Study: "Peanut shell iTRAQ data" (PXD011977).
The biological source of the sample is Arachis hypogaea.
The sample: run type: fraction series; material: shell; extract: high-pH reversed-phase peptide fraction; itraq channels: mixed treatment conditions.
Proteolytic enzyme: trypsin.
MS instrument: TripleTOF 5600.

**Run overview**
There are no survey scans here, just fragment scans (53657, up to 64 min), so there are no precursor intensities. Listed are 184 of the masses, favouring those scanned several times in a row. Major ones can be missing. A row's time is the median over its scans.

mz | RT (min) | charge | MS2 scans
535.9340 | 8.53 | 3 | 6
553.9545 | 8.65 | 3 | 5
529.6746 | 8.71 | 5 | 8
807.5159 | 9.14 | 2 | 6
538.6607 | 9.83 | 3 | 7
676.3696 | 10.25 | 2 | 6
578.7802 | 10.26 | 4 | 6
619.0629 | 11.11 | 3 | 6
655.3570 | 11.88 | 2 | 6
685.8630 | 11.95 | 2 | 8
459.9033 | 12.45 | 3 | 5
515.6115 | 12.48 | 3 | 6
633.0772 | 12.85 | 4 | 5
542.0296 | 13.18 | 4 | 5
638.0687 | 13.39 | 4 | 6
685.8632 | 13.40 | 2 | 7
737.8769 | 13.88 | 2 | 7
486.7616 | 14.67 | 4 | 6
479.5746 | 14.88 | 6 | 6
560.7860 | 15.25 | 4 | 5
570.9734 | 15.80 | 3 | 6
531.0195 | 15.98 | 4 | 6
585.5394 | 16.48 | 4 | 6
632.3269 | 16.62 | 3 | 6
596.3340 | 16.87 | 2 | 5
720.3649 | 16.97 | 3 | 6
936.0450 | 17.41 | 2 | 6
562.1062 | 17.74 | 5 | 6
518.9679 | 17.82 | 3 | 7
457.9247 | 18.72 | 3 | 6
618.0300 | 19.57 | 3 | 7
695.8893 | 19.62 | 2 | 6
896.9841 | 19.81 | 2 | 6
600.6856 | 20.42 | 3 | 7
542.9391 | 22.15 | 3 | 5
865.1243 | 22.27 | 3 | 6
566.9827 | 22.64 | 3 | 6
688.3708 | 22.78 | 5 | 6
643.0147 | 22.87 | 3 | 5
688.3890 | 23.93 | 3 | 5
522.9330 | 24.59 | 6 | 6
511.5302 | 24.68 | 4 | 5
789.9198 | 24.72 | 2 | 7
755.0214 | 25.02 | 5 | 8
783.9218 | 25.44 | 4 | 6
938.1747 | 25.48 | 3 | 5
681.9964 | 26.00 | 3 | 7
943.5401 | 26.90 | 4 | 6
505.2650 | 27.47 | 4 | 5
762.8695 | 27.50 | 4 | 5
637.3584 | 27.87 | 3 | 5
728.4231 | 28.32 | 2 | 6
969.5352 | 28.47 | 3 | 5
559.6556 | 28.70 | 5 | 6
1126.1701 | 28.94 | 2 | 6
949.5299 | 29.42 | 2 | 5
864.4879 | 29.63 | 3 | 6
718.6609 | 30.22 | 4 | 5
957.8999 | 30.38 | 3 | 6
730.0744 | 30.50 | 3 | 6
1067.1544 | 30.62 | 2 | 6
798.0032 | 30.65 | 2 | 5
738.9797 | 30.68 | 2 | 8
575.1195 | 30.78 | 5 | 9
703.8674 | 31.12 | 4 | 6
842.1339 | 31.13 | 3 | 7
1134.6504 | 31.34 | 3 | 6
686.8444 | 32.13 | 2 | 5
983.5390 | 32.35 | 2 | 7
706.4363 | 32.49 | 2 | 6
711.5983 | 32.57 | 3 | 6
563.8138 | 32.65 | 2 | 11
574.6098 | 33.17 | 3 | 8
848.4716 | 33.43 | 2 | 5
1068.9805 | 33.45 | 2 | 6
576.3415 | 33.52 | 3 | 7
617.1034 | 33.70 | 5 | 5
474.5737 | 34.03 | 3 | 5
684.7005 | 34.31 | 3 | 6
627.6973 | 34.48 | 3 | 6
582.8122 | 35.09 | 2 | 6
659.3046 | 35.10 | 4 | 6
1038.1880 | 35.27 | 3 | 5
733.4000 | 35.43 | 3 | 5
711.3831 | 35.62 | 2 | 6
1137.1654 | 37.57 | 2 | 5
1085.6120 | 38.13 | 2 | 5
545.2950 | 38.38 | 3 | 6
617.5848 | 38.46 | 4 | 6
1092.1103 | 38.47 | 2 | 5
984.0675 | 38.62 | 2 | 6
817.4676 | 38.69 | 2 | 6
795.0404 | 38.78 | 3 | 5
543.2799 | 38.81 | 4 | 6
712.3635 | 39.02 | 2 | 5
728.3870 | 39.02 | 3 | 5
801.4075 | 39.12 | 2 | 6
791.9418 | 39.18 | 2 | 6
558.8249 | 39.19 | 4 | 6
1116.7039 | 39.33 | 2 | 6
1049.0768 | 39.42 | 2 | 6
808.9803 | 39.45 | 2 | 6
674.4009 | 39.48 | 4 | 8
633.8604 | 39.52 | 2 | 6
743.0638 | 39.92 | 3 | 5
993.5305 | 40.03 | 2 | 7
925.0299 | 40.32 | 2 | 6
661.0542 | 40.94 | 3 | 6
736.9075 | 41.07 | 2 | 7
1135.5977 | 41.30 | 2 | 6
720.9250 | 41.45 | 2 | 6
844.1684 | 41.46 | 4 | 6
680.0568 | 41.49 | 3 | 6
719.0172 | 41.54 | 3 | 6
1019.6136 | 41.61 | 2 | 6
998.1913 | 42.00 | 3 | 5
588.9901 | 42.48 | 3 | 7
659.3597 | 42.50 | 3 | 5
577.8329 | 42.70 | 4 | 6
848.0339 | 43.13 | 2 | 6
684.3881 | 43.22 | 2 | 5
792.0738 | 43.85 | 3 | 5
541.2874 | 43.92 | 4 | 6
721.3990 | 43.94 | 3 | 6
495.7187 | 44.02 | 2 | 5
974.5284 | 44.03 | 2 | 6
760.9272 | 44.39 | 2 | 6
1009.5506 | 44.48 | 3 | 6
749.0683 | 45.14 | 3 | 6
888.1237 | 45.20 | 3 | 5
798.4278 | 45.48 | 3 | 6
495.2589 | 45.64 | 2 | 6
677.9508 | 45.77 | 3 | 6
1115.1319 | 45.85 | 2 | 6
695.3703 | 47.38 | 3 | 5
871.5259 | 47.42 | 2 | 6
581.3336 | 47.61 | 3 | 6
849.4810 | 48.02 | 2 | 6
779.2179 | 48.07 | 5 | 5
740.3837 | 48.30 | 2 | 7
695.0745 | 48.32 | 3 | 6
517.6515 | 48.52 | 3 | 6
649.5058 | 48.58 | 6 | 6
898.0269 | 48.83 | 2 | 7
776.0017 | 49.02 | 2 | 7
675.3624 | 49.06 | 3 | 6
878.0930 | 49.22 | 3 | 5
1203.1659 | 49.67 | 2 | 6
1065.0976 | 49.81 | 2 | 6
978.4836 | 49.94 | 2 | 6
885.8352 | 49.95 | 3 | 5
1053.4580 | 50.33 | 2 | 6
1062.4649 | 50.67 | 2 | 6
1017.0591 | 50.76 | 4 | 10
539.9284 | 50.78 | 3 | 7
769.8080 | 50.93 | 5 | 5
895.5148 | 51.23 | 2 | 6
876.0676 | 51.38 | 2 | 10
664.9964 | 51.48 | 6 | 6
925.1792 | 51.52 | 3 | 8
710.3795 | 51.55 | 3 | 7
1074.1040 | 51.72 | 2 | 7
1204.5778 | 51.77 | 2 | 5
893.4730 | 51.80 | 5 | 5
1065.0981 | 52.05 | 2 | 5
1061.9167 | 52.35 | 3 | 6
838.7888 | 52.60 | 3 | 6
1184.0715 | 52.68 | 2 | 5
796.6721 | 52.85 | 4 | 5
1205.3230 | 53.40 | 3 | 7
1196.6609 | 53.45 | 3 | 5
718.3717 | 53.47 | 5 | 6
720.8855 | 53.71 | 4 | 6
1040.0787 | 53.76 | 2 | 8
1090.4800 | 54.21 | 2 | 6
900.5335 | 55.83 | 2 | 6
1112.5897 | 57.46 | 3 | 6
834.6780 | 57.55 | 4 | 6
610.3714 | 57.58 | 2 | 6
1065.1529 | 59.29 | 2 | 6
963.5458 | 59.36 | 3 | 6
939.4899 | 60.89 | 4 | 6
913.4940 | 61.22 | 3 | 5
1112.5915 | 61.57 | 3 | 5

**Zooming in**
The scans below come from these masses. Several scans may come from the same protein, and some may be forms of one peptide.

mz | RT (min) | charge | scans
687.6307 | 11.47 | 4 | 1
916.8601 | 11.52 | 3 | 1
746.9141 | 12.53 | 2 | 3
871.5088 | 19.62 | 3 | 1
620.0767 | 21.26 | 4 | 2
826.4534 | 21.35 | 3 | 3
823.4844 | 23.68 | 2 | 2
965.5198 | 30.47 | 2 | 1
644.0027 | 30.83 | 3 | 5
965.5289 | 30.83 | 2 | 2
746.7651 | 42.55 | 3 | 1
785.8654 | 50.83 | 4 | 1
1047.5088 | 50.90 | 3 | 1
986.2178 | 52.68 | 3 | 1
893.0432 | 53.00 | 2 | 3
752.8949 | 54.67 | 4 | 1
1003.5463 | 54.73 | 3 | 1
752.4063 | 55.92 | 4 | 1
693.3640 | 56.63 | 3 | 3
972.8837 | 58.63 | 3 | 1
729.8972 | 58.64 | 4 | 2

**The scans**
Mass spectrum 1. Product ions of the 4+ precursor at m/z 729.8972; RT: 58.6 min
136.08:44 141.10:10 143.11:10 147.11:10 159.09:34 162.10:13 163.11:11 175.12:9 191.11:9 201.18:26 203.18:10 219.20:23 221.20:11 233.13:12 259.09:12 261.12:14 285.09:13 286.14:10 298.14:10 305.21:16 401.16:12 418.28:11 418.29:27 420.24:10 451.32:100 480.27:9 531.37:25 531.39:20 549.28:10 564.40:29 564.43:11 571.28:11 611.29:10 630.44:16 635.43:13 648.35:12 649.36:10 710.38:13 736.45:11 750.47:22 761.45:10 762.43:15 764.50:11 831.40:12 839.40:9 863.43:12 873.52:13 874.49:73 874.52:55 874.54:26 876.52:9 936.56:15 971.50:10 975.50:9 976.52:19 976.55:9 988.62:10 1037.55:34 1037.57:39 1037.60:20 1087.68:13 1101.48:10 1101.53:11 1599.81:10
Interpretation: (itraq8)-LIVEDYPYAVDGLDIWDAIK(itraq8)
Chance of being right: 99%
From: Lipoxygenase (Ahy_B09g095305, A0A444XDE6)
Explained peaks:
136.08 → imm. Y
159.09 → imm. W
286.14 → internal-AVD
401.16 → internal-DGLD
418.29 → b(1)
451.32 → y(1)
531.39 → b(2)
564.40 → y(2)
630.44 → b(3)
635.43 → y(3)
750.47 → y(4)
874.52 → b(5)
936.56 → y(5)
1037.57 → b(6)

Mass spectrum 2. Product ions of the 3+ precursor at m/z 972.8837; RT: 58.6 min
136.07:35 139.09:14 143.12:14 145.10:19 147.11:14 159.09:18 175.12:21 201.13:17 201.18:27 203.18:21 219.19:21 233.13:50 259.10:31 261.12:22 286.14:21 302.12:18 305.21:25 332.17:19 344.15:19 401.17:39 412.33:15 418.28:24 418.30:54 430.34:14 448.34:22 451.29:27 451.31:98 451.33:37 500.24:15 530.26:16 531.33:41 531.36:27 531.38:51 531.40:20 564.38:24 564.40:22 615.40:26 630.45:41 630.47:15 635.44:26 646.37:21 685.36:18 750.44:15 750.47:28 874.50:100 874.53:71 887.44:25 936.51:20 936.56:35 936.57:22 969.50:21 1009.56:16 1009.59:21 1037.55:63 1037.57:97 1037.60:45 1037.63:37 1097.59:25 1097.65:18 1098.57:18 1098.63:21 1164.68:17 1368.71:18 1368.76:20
The same neutral mass as scan 1, at another charge and at about the same time. The peaks in common include that scan's b(3), b(5), b(6), y(1), y(2), y(3), y(4) and y(5).
Interpretation: (itraq8)-LIVEDYPYAVDGLDIWDAIK(itraq8)
Chance of being right: 99%
From: Lipoxygenase (Ahy_B09g095305, A0A444XDE6)
Explained peaks:
136.07 → imm. Y
159.09 → imm. W
286.14 → internal-AVD
401.17 → internal-DGLD
418.30 → b(1)
451.31 → y(1)
531.38 → b(2)
564.40 → y(2)
630.45 → b(3)
635.44 → y(3)
750.47 → y(4)
874.53 → b(5)
936.56 → y(5)
1009.59 → a(6)
1037.57 → b(6)
1164.68 → y(7)

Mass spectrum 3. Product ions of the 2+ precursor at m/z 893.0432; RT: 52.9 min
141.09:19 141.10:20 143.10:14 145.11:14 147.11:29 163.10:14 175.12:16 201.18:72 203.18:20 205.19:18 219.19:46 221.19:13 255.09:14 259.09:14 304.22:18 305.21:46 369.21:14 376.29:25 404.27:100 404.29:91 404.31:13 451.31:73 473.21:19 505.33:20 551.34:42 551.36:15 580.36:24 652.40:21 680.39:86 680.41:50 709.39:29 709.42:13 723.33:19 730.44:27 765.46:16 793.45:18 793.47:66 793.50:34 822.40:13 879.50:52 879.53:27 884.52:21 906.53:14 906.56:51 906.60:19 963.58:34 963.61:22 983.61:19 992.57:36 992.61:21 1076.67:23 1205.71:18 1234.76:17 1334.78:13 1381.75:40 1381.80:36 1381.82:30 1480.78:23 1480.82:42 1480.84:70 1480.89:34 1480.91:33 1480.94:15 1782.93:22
Interpretation: (itraq8)-VFEILGIEEK(itraq8)
Chance of being right: 99%
From: Dolichyl-diphosphooligosaccharide--protein glycosyltransferase subunit 2 (Ahy_A02g009127, A0A445EFV7)
Explained peaks:
305.21 → tag ion
376.29 → a(1)
404.29 → b(1)
451.31 → y(1)
551.34 → b(2)
580.36 → y(2)
652.40 → a(3)
680.39 → b(3)
709.39 → y(3)
793.47 → b(4)
879.50 → y(5)
884.52 → precursor-NH3^2
906.56 → b(5)
963.58 → b(6)
992.57 → y(6)
1076.67 → b(7)
1205.71 → b(8)
1334.78 → b(9)
1381.80 → y(9)

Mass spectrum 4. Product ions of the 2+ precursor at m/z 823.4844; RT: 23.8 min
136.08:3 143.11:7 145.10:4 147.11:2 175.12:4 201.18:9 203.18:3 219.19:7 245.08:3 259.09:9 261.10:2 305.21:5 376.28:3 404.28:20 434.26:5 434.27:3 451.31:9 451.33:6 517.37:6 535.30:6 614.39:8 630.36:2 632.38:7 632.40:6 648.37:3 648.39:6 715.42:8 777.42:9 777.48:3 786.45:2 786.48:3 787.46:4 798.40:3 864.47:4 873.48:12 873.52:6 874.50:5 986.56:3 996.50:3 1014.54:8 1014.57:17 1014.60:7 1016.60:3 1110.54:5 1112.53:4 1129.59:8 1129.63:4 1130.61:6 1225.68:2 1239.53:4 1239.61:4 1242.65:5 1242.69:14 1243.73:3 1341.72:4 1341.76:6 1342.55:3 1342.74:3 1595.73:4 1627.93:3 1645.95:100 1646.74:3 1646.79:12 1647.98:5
Interpretation: (itraq8)-VLN(deam)GTLLGGQNVR
Chance of being right: 45%
From: RRM domain-containing protein (Ahy_A01g000809, A0A445ELG4), if the peptide is right
Explained peaks:
175.12 → y(1)
376.28 → a(1)
404.28 → b(1)
517.37 → b(2)
614.39 → b(3)-H2O
632.40 → b(3)
1014.57 → y(10)
1129.59 → y(11)
1242.69 → y(12)
1645.95 → precursor

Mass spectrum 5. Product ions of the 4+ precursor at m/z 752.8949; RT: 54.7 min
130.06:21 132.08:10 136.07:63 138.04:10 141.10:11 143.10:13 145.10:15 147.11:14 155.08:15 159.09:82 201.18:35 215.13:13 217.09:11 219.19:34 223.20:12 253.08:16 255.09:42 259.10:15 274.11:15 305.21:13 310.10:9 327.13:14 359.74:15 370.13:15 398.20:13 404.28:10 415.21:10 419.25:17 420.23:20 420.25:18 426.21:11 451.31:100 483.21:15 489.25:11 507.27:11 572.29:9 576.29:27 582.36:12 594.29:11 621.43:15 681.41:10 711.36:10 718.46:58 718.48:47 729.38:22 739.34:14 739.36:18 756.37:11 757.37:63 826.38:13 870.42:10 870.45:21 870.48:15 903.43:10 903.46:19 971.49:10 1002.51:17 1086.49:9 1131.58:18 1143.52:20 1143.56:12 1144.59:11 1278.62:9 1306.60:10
Interpretation: (itraq8)-DSSYITDGYLENTIDWIPGIK(itraq8)
Chance of being right: 90%
From: Glycosyltransferase (Ahy_A07g036410, A0A445CG20)
Explained peaks:
136.07 → imm. Y
159.09 → imm. W
359.74 → y(4)^2
451.31 → y(1)
489.25 → b(2)-H2O
507.27 → b(2)
576.29 → b(3)-H2O
621.43 → y(3)
718.48 → y(4)
739.36 → b(4)-H2O
757.37 → b(4)
870.45 → b(5)
971.49 → b(6)
1143.56 → b(8)
1306.60 → b(9)

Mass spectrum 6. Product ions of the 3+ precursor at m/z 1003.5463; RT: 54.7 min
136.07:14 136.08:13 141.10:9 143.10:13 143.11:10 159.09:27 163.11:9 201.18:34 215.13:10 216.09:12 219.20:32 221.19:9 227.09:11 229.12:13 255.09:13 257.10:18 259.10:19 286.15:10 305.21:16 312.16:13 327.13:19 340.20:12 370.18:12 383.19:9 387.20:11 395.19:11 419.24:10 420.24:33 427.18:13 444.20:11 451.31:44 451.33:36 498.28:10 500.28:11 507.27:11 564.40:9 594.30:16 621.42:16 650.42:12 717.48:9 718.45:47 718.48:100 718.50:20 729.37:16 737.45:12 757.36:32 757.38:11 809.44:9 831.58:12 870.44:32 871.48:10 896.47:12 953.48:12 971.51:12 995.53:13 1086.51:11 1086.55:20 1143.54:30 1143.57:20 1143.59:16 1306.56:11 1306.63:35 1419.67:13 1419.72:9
The same neutral mass as scan 5, in a different charge state and at about the same time. Recurring here: that scan's b(2), b(4), b(5), b(6), b(8), b(9), y(3) and y(4).
Interpretation: (itraq8)-DSSYITDGYLENTIDWIPGIK(itraq8)
Chance of being right: 99%
From: Glycosyltransferase (Ahy_A07g036410, A0A445CG20)
Explained peaks:
136.07 → imm. Y
159.09 → imm. W
305.21 → tag ion
420.24 → b(1)
507.27 → b(2)
564.40 → y(2)
594.30 → b(3)
621.42 → y(3)
718.48 → y(4)
729.37 → a(4)
757.36 → b(4)
831.58 → y(5)
870.44 → b(5)
953.48 → b(6)-H2O
971.51 → b(6)
1086.51 → b(7)
1143.54 → b(8)
1306.63 → b(9)
1419.67 → b(10)

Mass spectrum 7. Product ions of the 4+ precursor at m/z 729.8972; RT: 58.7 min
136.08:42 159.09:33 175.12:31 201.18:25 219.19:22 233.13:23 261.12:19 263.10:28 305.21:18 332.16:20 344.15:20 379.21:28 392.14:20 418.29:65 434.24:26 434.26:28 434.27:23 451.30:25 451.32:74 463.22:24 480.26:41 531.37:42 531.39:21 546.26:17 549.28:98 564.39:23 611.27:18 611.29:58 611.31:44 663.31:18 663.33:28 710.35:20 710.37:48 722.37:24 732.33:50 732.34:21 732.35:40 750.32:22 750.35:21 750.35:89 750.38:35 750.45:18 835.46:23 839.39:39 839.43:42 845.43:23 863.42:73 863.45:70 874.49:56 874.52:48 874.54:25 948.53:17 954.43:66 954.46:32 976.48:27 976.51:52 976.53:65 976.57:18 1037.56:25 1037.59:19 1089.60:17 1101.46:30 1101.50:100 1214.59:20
The same precursor as scan 1 and at about the same time. Shared peaks include scan 1's b(1), b(5), b(6), y(1), y(2) and y(4).
Interpretation: (itraq8)-LIVEDYPYAVDGLDIWDAIK(itraq8)
Chance of being right: 90%
From: Lipoxygenase (Ahy_B09g095305, A0A444XDE6)
Explained peaks:
136.08 → imm. Y
159.09 → imm. W
418.29 → b(1)
451.32 → y(1)
531.37 → b(2)
564.39 → y(2)
750.45 → y(4)
874.52 → b(5)
1037.59 → b(6)
Probably co-isolated: (itraq8)-ENDSLLIFDEVMTGFR [z=3] - y(5) 611.29, b(4) 750.35, y(8) 954.43, b(7) 1089.60, y(9) 1101.50, y(10) 1214.59

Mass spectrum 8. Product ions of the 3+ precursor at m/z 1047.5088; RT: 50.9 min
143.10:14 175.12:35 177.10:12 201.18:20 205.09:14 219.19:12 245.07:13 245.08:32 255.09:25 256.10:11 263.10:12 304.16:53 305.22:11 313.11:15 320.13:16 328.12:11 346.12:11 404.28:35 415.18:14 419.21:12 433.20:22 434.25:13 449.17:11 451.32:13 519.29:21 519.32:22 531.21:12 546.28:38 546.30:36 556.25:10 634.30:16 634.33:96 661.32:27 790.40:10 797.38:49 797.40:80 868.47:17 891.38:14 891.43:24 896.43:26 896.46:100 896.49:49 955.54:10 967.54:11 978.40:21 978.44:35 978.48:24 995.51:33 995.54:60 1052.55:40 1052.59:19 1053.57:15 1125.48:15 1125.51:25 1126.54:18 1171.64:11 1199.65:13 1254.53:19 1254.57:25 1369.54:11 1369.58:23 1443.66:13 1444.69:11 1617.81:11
Interpretation: (itraq8)-VDDYVVGFDELGGTDEFSTEDLEER
Chance of being right: 99%
From: Thioredoxin domain-containing protein (DS421_19g673140, A0A6B9VGN9)
Explained peaks:
175.12 → y(1)
304.16 → y(2)
320.13 → internal-GFD
404.28 → b(1)
433.20 → y(3)
449.17 → internal-GFDE
519.32 → b(2)
546.28 → y(4)
634.33 → b(3)
661.32 → y(5)
797.40 → b(4)
868.47 → a(5)
896.46 → b(5)
967.54 → a(6)
978.44 → y(8)
995.54 → b(6)
1052.55 → b(7)
1125.51 → y(9)
1254.57 → y(10)
1369.58 → y(11)

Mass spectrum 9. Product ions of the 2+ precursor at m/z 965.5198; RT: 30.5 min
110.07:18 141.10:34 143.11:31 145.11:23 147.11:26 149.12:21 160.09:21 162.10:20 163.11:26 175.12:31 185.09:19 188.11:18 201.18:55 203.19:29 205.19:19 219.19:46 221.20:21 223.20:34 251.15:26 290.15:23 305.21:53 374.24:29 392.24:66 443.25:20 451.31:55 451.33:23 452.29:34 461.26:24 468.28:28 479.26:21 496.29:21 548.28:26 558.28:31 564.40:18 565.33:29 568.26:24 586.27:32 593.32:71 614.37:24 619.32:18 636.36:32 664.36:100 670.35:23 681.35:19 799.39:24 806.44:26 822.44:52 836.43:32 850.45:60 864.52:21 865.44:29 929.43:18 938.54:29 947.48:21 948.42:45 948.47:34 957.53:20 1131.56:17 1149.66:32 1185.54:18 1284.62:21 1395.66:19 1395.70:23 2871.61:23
Interpretation: (itraq8)-YAMEMSSVIYK(itraq8)
Chance of being right: 90%
From: Lipoxygenase (Ahy_B09g095305, A0A444XDE6)
Explained peaks:
451.31 → y(1)
468.28 → b(1)
614.37 → y(2)
670.35 → b(3)
799.39 → b(4)
1185.54 → b(8)-H2O

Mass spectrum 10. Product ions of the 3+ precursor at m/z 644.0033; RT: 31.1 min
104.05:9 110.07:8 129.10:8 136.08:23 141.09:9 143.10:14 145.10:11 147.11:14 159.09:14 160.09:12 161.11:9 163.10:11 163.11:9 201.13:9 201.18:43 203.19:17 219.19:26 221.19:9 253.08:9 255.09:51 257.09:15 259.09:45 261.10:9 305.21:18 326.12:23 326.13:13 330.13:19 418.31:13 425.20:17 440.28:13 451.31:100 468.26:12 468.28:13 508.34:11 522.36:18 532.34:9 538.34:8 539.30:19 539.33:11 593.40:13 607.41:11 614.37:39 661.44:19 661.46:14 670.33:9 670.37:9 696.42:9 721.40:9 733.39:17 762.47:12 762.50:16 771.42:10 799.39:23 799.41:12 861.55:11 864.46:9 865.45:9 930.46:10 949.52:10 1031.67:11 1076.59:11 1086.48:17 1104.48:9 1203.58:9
Same neutral mass as scan 9, at another charge. The peaks in common include that scan's b(1), b(4), y(1) and y(2).
Interpretation: (itraq8)-YAMEMSSVIYK(itraq8)
Chance of being right: 99%
From: Lipoxygenase (Ahy_B09g095305, A0A444XDE6)
Explained peaks:
104.05 → imm. M
136.08 → imm. Y
440.28 → a(1)
451.31 → y(1)
468.28 → b(1)
539.30 → b(2)
614.37 → y(2)
799.39 → b(4)
1086.48 → b(7)-H2O
1104.48 → b(7)
1203.58 → b(8)

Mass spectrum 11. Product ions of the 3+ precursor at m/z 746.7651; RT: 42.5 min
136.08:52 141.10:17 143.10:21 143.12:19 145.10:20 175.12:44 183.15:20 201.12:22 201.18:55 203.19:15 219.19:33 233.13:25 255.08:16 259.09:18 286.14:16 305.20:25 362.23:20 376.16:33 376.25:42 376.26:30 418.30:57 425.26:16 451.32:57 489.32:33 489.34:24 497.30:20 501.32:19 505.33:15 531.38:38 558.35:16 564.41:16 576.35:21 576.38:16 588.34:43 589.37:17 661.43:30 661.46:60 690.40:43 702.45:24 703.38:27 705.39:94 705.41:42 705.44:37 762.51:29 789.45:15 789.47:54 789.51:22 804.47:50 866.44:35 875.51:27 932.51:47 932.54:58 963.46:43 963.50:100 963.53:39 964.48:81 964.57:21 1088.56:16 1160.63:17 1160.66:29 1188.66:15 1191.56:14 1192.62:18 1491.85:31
Interpretation: (itraq8)-LIGNFNVADDITPIK(itraq8)
Chance of being right: 90%
From: Peptidase S9 prolyl oligopeptidase catalytic domain-containing protein (Ahy_B01g052354, A0A445APC2)
Explained peaks:
418.30 → b(1)
451.32 → y(1)
531.38 → b(2)
564.41 → y(2)
661.46 → y(3)
702.45 → b(4)
762.51 → y(4)
Probably co-isolated: (itraq8)-ALSEVAGIDLPYDSVGAVR [z=3] - y(1) 175.12, y(5) 501.32, y(7) 703.38, b(4) 705.41, y(8) 866.44, b(7) 932.54, y(9) 963.50, b(9) 1160.66

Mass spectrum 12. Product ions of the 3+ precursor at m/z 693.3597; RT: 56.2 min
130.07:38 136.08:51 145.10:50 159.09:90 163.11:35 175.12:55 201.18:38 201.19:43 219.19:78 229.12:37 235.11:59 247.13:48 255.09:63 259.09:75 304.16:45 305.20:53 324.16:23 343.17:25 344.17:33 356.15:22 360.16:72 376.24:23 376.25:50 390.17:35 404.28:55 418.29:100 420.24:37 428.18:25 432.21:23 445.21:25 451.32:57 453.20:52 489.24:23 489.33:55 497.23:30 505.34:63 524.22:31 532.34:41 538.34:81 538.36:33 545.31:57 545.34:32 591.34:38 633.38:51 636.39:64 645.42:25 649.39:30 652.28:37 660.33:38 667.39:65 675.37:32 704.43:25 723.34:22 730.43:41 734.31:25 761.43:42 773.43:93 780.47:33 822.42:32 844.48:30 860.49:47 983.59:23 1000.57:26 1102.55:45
Interpretation: DFFNQVESLAFLESK(itraq8)
Chance of being right: 85%
From: Dolichyl-diphosphooligosaccharide--protein glycosyltransferase subunit 2 (Ahy_A02g009127, A0A445EFV7)
Explained peaks:
235.11 → a(2)
451.32 → y(1)
524.22 → b(4)
538.36 → y(2)
591.34 → y(8)-NH3^2
649.39 → y(3)-H2O
652.28 → b(5)
667.39 → y(3)
734.31 → b(6)-NH3
780.47 → y(4)

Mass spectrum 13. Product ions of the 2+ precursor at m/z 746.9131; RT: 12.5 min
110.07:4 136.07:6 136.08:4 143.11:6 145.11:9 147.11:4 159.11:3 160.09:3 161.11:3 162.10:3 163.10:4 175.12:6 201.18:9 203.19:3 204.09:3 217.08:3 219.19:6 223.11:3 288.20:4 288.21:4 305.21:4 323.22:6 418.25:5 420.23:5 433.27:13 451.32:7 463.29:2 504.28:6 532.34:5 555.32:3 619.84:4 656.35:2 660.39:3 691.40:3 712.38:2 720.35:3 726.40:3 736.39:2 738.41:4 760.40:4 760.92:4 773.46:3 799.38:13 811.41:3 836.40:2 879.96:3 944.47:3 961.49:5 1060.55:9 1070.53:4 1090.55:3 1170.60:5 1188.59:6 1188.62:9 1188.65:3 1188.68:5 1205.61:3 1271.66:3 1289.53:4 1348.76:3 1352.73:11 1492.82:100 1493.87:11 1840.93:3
Interpretation: (itraq8)-QVQLSESEIR
Chance of being right: 99%
From: Serine/threonine-protein phosphatase (Ahy_B06g081005, A0A444YJY2)
Explained peaks:
175.12 → y(1)
288.20 → y(2)
305.21 → tag ion
433.27 → b(1)
504.28 → y(4)
532.34 → b(2)
660.39 → b(3)
720.35 → y(6)
738.41 → precursor-NH3^2
944.47 → y(8)-NH3
961.49 → y(8)
1060.55 → y(9)
1188.62 → b(8)-NH3
1205.61 → b(8)
1492.82 → precursor

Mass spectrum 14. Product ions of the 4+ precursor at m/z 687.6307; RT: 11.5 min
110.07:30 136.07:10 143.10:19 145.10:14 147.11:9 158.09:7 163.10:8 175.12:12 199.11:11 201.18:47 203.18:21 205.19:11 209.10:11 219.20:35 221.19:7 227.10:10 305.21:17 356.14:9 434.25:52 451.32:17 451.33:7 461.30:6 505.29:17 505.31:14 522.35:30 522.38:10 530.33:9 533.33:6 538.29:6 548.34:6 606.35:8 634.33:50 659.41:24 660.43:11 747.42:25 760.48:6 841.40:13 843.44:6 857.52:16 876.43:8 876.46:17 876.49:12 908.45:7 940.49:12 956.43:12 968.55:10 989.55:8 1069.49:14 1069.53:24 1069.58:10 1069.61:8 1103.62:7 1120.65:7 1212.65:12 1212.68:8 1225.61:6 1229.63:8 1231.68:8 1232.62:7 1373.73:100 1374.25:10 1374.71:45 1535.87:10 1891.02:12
Interpretation: (itraq8)-EAEIEINK(itraq8)PEEPTHAK(itraq8)
Chance of being right: 99%
From: Uncharacterized protein (Ahy_A09g045038, A0A445BLD8)
Explained peaks:
110.07 → imm. H
356.14 → internal-PEE
434.25 → b(1)
451.32 → y(1)
505.29 → b(2)
522.35 → y(2)
634.33 → b(3)
659.41 → y(3)
660.43 → internal-INK(itraq8)
747.42 → b(4)
857.52 → y(5)
876.46 → b(5)
968.55 → y(6)-H2O
989.55 → b(6)
1212.65 → y(8)
1535.87 → b(8)
1891.02 → b(11)

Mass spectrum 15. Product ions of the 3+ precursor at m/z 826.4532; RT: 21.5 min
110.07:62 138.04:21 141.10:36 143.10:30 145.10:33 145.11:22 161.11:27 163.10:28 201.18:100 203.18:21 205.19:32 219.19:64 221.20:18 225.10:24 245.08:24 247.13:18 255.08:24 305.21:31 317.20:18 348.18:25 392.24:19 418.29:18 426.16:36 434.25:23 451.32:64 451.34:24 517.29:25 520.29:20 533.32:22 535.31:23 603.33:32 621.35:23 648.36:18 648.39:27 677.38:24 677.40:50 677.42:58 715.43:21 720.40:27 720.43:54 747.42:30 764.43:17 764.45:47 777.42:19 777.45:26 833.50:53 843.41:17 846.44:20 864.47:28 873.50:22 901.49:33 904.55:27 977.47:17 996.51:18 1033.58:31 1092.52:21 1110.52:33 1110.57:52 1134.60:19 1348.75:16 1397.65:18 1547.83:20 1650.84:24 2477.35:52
Interpretation: (itraq8)-SQTVIAETVDEVHSPEK(itraq8)
Chance of being right: 99%
From: Uncharacterized protein (Ahy_A09g045038, A0A445BLD8)
Explained peaks:
110.07 → imm. H
392.24 → b(1)
451.32 → y(1)
603.33 → b(3)-H2O
621.35 → b(3)
677.42 → y(3)
720.43 → b(4)
747.42 → y(4)-NH3
764.45 → y(4)
833.50 → b(5)
901.49 → y(5)
904.55 → b(6)
1033.58 → b(7)
1348.75 → b(10)
2477.35 → precursor

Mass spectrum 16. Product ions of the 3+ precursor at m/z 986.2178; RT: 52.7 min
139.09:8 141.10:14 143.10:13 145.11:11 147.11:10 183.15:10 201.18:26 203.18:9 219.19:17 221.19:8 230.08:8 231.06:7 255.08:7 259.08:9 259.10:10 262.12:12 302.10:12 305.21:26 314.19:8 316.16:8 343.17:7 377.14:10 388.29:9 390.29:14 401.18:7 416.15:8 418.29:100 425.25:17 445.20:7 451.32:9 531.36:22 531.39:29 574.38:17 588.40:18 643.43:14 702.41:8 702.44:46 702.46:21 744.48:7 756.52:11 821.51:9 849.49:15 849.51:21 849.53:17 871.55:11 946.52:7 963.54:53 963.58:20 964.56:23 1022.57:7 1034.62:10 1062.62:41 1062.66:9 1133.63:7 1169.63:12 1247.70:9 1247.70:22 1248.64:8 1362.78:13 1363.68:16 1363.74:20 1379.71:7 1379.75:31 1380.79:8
Interpretation: (itraq8)-LIGNFNVADDITPIK(itraq8)IDNFDN
Chance of being right: 99%
From: Peptidase S9 prolyl oligopeptidase catalytic domain-containing protein (Ahy_B01g052354, A0A445APC2)
Explained peaks:
230.08 → y(2)-H2O
231.06 → y(2)-NH3
302.10 → internal-ADD
377.14 → y(3)-H2O
418.29 → b(1)
445.20 → internal-DDIT
531.39 → b(2)
588.40 → b(3)
702.44 → b(4)
849.51 → b(5)
946.52 → b(6)-NH3
963.54 → b(6)
1034.62 → a(7)
1062.62 → b(7)
1169.63 → y(7)
1363.74 → b(10)
1379.75 → y(9)

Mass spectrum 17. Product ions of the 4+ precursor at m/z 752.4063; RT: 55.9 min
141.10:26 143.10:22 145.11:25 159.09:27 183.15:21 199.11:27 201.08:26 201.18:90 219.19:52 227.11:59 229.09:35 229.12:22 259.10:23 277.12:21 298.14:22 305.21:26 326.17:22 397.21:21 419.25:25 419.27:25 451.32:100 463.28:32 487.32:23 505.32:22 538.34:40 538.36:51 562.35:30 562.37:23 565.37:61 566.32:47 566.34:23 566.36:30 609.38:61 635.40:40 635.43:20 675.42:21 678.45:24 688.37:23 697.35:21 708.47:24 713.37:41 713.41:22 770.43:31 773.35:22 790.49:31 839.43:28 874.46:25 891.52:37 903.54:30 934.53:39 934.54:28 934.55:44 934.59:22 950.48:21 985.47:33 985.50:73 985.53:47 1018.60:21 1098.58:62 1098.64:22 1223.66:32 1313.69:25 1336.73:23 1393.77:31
Interpretation: (itraq8)-NFFGSQIQSFEAEVLAPEVASK(itraq8)
Chance of being right: 90%
From: glutaminase (Ahy_B04g072983, A0A444ZP70)
Explained peaks:
326.17 → internal-PEV
397.21 → internal-APEV
419.25 → y(5)^2
451.32 → y(1)
538.36 → y(2)
566.32 → b(2)
609.38 → y(3)
770.43 → b(4)
839.43 → b(5)-H2O
934.55 → y(6)
985.50 → b(6)
1098.58 → b(7)
1313.69 → b(9)

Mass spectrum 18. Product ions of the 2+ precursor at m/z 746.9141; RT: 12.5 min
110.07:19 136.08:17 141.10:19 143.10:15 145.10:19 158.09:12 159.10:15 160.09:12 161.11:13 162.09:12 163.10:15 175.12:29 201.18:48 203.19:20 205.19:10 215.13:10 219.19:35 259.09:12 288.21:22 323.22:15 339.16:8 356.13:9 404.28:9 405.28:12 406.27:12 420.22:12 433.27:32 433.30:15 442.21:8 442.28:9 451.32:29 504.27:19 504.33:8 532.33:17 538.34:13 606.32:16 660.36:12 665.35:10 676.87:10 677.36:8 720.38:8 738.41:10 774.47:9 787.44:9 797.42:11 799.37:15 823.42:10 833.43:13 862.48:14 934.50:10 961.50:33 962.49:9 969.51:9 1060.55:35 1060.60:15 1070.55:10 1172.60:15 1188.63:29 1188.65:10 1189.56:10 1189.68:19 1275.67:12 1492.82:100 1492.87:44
Same precursor as scan 13 and at about the same time. Recurring here: scan 13's b(1), b(2), y(1), y(4), y(8) and y(9).
Interpretation: (itraq8)-QVQLSESEIR
Chance of being right: 99%
From: Serine/threonine-protein phosphatase (Ahy_B06g081005, A0A444YJY2)
Explained peaks:
158.09 → y(1)-NH3
175.12 → y(1)
288.21 → y(2)
405.28 → a(1)
433.27 → b(1)
504.27 → y(4)
532.33 → b(2)
738.41 → precursor-NH3^2
833.43 → y(7)
961.50 → y(8)
1060.55 → y(9)
1188.63 → b(8)-NH3
1492.82 → precursor

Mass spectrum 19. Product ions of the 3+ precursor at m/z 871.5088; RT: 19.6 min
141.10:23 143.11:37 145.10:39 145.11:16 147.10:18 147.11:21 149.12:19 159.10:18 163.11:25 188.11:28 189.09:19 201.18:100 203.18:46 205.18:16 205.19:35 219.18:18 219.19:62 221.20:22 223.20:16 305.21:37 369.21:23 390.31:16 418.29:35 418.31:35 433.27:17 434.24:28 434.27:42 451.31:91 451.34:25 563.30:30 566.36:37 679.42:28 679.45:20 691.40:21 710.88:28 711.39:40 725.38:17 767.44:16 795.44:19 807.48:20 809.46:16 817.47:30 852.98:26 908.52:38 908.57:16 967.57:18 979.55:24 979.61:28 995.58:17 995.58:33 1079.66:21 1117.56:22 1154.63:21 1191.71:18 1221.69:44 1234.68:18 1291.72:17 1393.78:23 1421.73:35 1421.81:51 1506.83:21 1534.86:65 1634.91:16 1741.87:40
Interpretation: (itraq8)-EEK(itraq8)PEAELVATQLDK(itraq8)
Chance of being right: 99%
From: Uncharacterized protein (Ahy_A09g045038, A0A445BLD8)
Explained peaks:
305.21 → tag ion
451.31 → y(1)
563.30 → b(2)
679.42 → y(3)
711.39 → b(7)^2
807.48 → y(4)
809.46 → y(12)^2
817.47 → b(9)^2
852.98 → b(10)^2
995.58 → b(3)
1191.71 → y(8)
1221.69 → b(5)
1534.86 → b(8)

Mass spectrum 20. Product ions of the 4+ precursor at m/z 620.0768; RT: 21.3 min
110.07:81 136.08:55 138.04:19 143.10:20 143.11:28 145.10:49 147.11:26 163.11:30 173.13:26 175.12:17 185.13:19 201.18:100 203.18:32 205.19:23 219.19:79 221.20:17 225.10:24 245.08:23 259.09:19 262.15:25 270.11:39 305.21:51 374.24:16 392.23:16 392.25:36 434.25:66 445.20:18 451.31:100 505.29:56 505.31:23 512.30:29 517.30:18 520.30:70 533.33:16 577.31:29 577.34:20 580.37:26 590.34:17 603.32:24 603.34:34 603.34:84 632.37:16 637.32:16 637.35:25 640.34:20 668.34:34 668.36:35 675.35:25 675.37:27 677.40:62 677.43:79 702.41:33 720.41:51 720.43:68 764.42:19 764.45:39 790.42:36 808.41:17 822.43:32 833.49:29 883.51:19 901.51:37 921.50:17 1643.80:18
Same neutral mass as scan 15, at another charge and at about the same time. Shared peaks include scan 15's b(1), b(4), b(5), y(1), y(4) and y(5).
Interpretation: (itraq8)-SQTVIAETVDEVHSPEK(itraq8)
Chance of being right: 99%
From: Uncharacterized protein (Ahy_A09g045038, A0A445BLD8)
Explained peaks:
110.07 → imm. H
305.21 → tag ion
392.25 → b(1)
451.31 → y(1)
520.30 → b(2)
580.37 → y(2)
603.34 → b(3)-H2O
677.40 → y(3)
702.41 → b(4)-H2O
720.43 → b(4)
764.45 → y(4)
833.49 → b(5)
883.51 → y(5)-H2O
901.51 → y(5)

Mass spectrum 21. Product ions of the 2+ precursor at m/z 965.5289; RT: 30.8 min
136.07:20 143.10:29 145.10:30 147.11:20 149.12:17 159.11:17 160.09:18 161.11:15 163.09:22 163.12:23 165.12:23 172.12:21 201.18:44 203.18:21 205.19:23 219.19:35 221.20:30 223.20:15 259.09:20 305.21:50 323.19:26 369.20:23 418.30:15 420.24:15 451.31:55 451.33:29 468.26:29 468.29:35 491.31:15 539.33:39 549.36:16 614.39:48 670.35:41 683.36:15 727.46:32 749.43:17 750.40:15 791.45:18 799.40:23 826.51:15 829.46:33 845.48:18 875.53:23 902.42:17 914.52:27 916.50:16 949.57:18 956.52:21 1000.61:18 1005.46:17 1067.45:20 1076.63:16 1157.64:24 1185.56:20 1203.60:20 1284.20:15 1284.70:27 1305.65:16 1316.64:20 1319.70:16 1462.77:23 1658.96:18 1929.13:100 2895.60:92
The same precursor as scan 9 and at about the same time. Recurring here: scan 9's b(3), b(4) and y(1).
Interpretation: (itraq8)-YAMEMSSVIYK(itraq8)
Chance of being right: 99%
From: Lipoxygenase (Ahy_B09g095305, A0A444XDE6)
Explained peaks:
451.31 → y(1)
614.39 → y(2)
670.35 → b(3)
727.46 → y(3)
799.40 → b(4)
956.52 → precursor-H2O^2
1000.61 → y(6)
1185.56 → b(8)-H2O
1316.64 → b(9)
1462.77 → y(10)

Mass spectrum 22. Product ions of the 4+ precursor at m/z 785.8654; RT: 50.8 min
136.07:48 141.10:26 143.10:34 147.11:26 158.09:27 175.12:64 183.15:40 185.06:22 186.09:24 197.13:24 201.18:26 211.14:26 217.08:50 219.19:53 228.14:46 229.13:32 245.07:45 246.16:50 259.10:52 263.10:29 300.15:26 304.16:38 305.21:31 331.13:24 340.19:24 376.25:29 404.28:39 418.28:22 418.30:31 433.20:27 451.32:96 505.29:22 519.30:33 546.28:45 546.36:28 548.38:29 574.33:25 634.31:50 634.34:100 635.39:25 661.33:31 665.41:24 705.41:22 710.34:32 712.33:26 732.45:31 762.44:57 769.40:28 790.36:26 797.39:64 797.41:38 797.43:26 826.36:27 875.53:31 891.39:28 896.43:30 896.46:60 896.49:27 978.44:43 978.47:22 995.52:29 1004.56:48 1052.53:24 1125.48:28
The same neutral mass as scan 8, in a different charge state and at about the same time. The peaks in common include scan 8's b(4), b(5), b(6), y(1), y(2), y(3), y(4) and y(8).
Interpretation: (itraq8)-VDDYVVGFDELGGTDEFSTEDLEER
Chance of being right: 99%
From: Thioredoxin domain-containing protein (DS421_19g673140, A0A6B9VGN9)
Explained peaks:
136.07 → imm. Y
158.09 → y(1)-NH3
175.12 → y(1)
300.15 → internal-ELG
304.16 → y(2)
305.21 → tag ion
404.28 → b(1)
433.20 → y(3)
519.30 → b(2)
546.28 → y(4)
634.34 → b(3)
769.40 → a(4)
790.36 → y(6)
797.41 → b(4)
891.39 → y(7)
896.46 → b(5)
978.44 → y(8)
995.52 → b(6)
1125.48 → y(9)

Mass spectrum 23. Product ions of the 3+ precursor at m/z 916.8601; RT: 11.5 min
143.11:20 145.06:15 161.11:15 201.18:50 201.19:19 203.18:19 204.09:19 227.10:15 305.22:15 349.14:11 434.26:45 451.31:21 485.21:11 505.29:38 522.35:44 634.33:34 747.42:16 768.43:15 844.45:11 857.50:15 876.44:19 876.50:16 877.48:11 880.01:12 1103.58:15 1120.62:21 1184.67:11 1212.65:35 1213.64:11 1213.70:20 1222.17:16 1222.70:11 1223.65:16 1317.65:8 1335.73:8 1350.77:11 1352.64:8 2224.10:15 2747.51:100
Interpretation: (itraq8)-EAEIEINK(itraq8)PEEPTHAK(itraq8) at M+1
Chance of being right: 99%
From: Uncharacterized protein (Ahy_A09g045038, A0A445BLD8)
Explained peaks:
434.26 → b(1)
451.31 → y(1)
505.29 → b(2)
522.35 → y(2)
634.33 → b(3)
747.42 → b(4)
768.43 → b(8)^2
857.50 → y(5)
876.44 → b(5)
880.01 → y(10)^2
1103.58 → b(7)
1212.65 → y(8)
2747.51 → precursor

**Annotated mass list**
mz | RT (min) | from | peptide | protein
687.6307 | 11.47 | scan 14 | (itraq8)-EAEIEINK(itraq8)PEEPTHAK(itraq8) | Uncharacterized protein (A0A445BLD8)
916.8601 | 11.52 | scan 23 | (itraq8)-EAEIEINK(itraq8)PEEPTHAK(itraq8) at M+1 | Uncharacterized protein (A0A445BLD8)
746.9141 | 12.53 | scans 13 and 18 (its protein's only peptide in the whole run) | (itraq8)-QVQLSESEIR | Serine/threonine-protein phosphatase (A0A444YJY2) (rests on one peptide)
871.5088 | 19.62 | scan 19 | (itraq8)-EEK(itraq8)PEAELVATQLDK(itraq8) | Uncharacterized protein (A0A445BLD8)
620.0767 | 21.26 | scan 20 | (itraq8)-SQTVIAETVDEVHSPEK(itraq8) | Uncharacterized protein (A0A445BLD8)
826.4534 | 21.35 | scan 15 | (itraq8)-SQTVIAETVDEVHSPEK(itraq8) | Uncharacterized protein (A0A445BLD8)
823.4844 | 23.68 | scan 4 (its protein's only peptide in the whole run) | (itraq8)-VLN(deam)GTLLGGQNVR (only a guess) | RRM domain-containing protein (A0A445ELG4), if the peptide is right (rests on one peptide)
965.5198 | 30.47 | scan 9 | (itraq8)-YAMEMSSVIYK(itraq8) | Lipoxygenase (A0A444XDE6)
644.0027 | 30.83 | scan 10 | (itraq8)-YAMEMSSVIYK(itraq8) | Lipoxygenase (A0A444XDE6)
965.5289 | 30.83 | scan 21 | (itraq8)-YAMEMSSVIYK(itraq8) | Lipoxygenase (A0A444XDE6)
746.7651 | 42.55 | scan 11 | (itraq8)-LIGNFNVADDITPIK(itraq8) | Peptidase S9 prolyl oligopeptidase catalytic domain-containing protein (A0A445APC2)
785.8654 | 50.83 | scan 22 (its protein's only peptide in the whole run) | (itraq8)-VDDYVVGFDELGGTDEFSTEDLEER | Thioredoxin domain-containing protein (A0A6B9VGN9) (rests on one peptide)
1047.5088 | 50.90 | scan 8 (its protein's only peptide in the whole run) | (itraq8)-VDDYVVGFDELGGTDEFSTEDLEER | Thioredoxin domain-containing protein (A0A6B9VGN9) (rests on one peptide)
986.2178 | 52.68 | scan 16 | (itraq8)-LIGNFNVADDITPIK(itraq8)IDNFDN | Peptidase S9 prolyl oligopeptidase catalytic domain-containing protein (A0A445APC2)
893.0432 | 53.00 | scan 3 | (itraq8)-VFEILGIEEK(itraq8) | Dolichyl-diphosphooligosaccharide--protein glycosyltransferase subunit 2 (A0A445EFV7)
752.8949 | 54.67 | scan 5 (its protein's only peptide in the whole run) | (itraq8)-DSSYITDGYLENTIDWIPGIK(itraq8) | Glycosyltransferase (A0A445CG20) (rests on one peptide)
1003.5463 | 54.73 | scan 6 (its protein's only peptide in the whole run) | (itraq8)-DSSYITDGYLENTIDWIPGIK(itraq8) | Glycosyltransferase (A0A445CG20) (rests on one peptide)
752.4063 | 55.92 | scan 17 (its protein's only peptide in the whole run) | (itraq8)-NFFGSQIQSFEAEVLAPEVASK(itraq8) | glutaminase (A0A444ZP70) (rests on one peptide)
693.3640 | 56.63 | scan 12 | DFFNQVESLAFLESK(itraq8) | Dolichyl-diphosphooligosaccharide--protein glycosyltransferase subunit 2 (A0A445EFV7)
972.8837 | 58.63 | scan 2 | (itraq8)-LIVEDYPYAVDGLDIWDAIK(itraq8) | Lipoxygenase (A0A444XDE6)
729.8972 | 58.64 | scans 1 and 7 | (itraq8)-LIVEDYPYAVDGLDIWDAIK(itraq8) | Lipoxygenase (A0A444XDE6)

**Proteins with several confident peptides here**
- Scans 1, 2, 7, 9, 10 and 21: 2 peptides of Lipoxygenase (Ahy_B09g095305, A0A444XDE6). These scans cover residues 578-588 and 619-638 of its 855 residues.
- Scans 3 and 12: 2 peptides of Dolichyl-diphosphooligosaccharide--protein glycosyltransferase subunit 2 (Ahy_A02g009127, A0A445EFV7). These scans cover residues 65-74 and 300-314 of its 736 residues.
- Scans 11 and 16: 2 peptides of Peptidase S9 prolyl oligopeptidase catalytic domain-containing protein (Ahy_B01g052354, A0A445APC2). These scans cover residues 750-770 of its 770 residues.
- Scans 14, 15, 19, 20 and 23: 3 peptides of Uncharacterized protein (Ahy_A09g045038, A0A445BLD8). These scans cover residues 208-222, 463-479 and 627-642 of its 759 residues.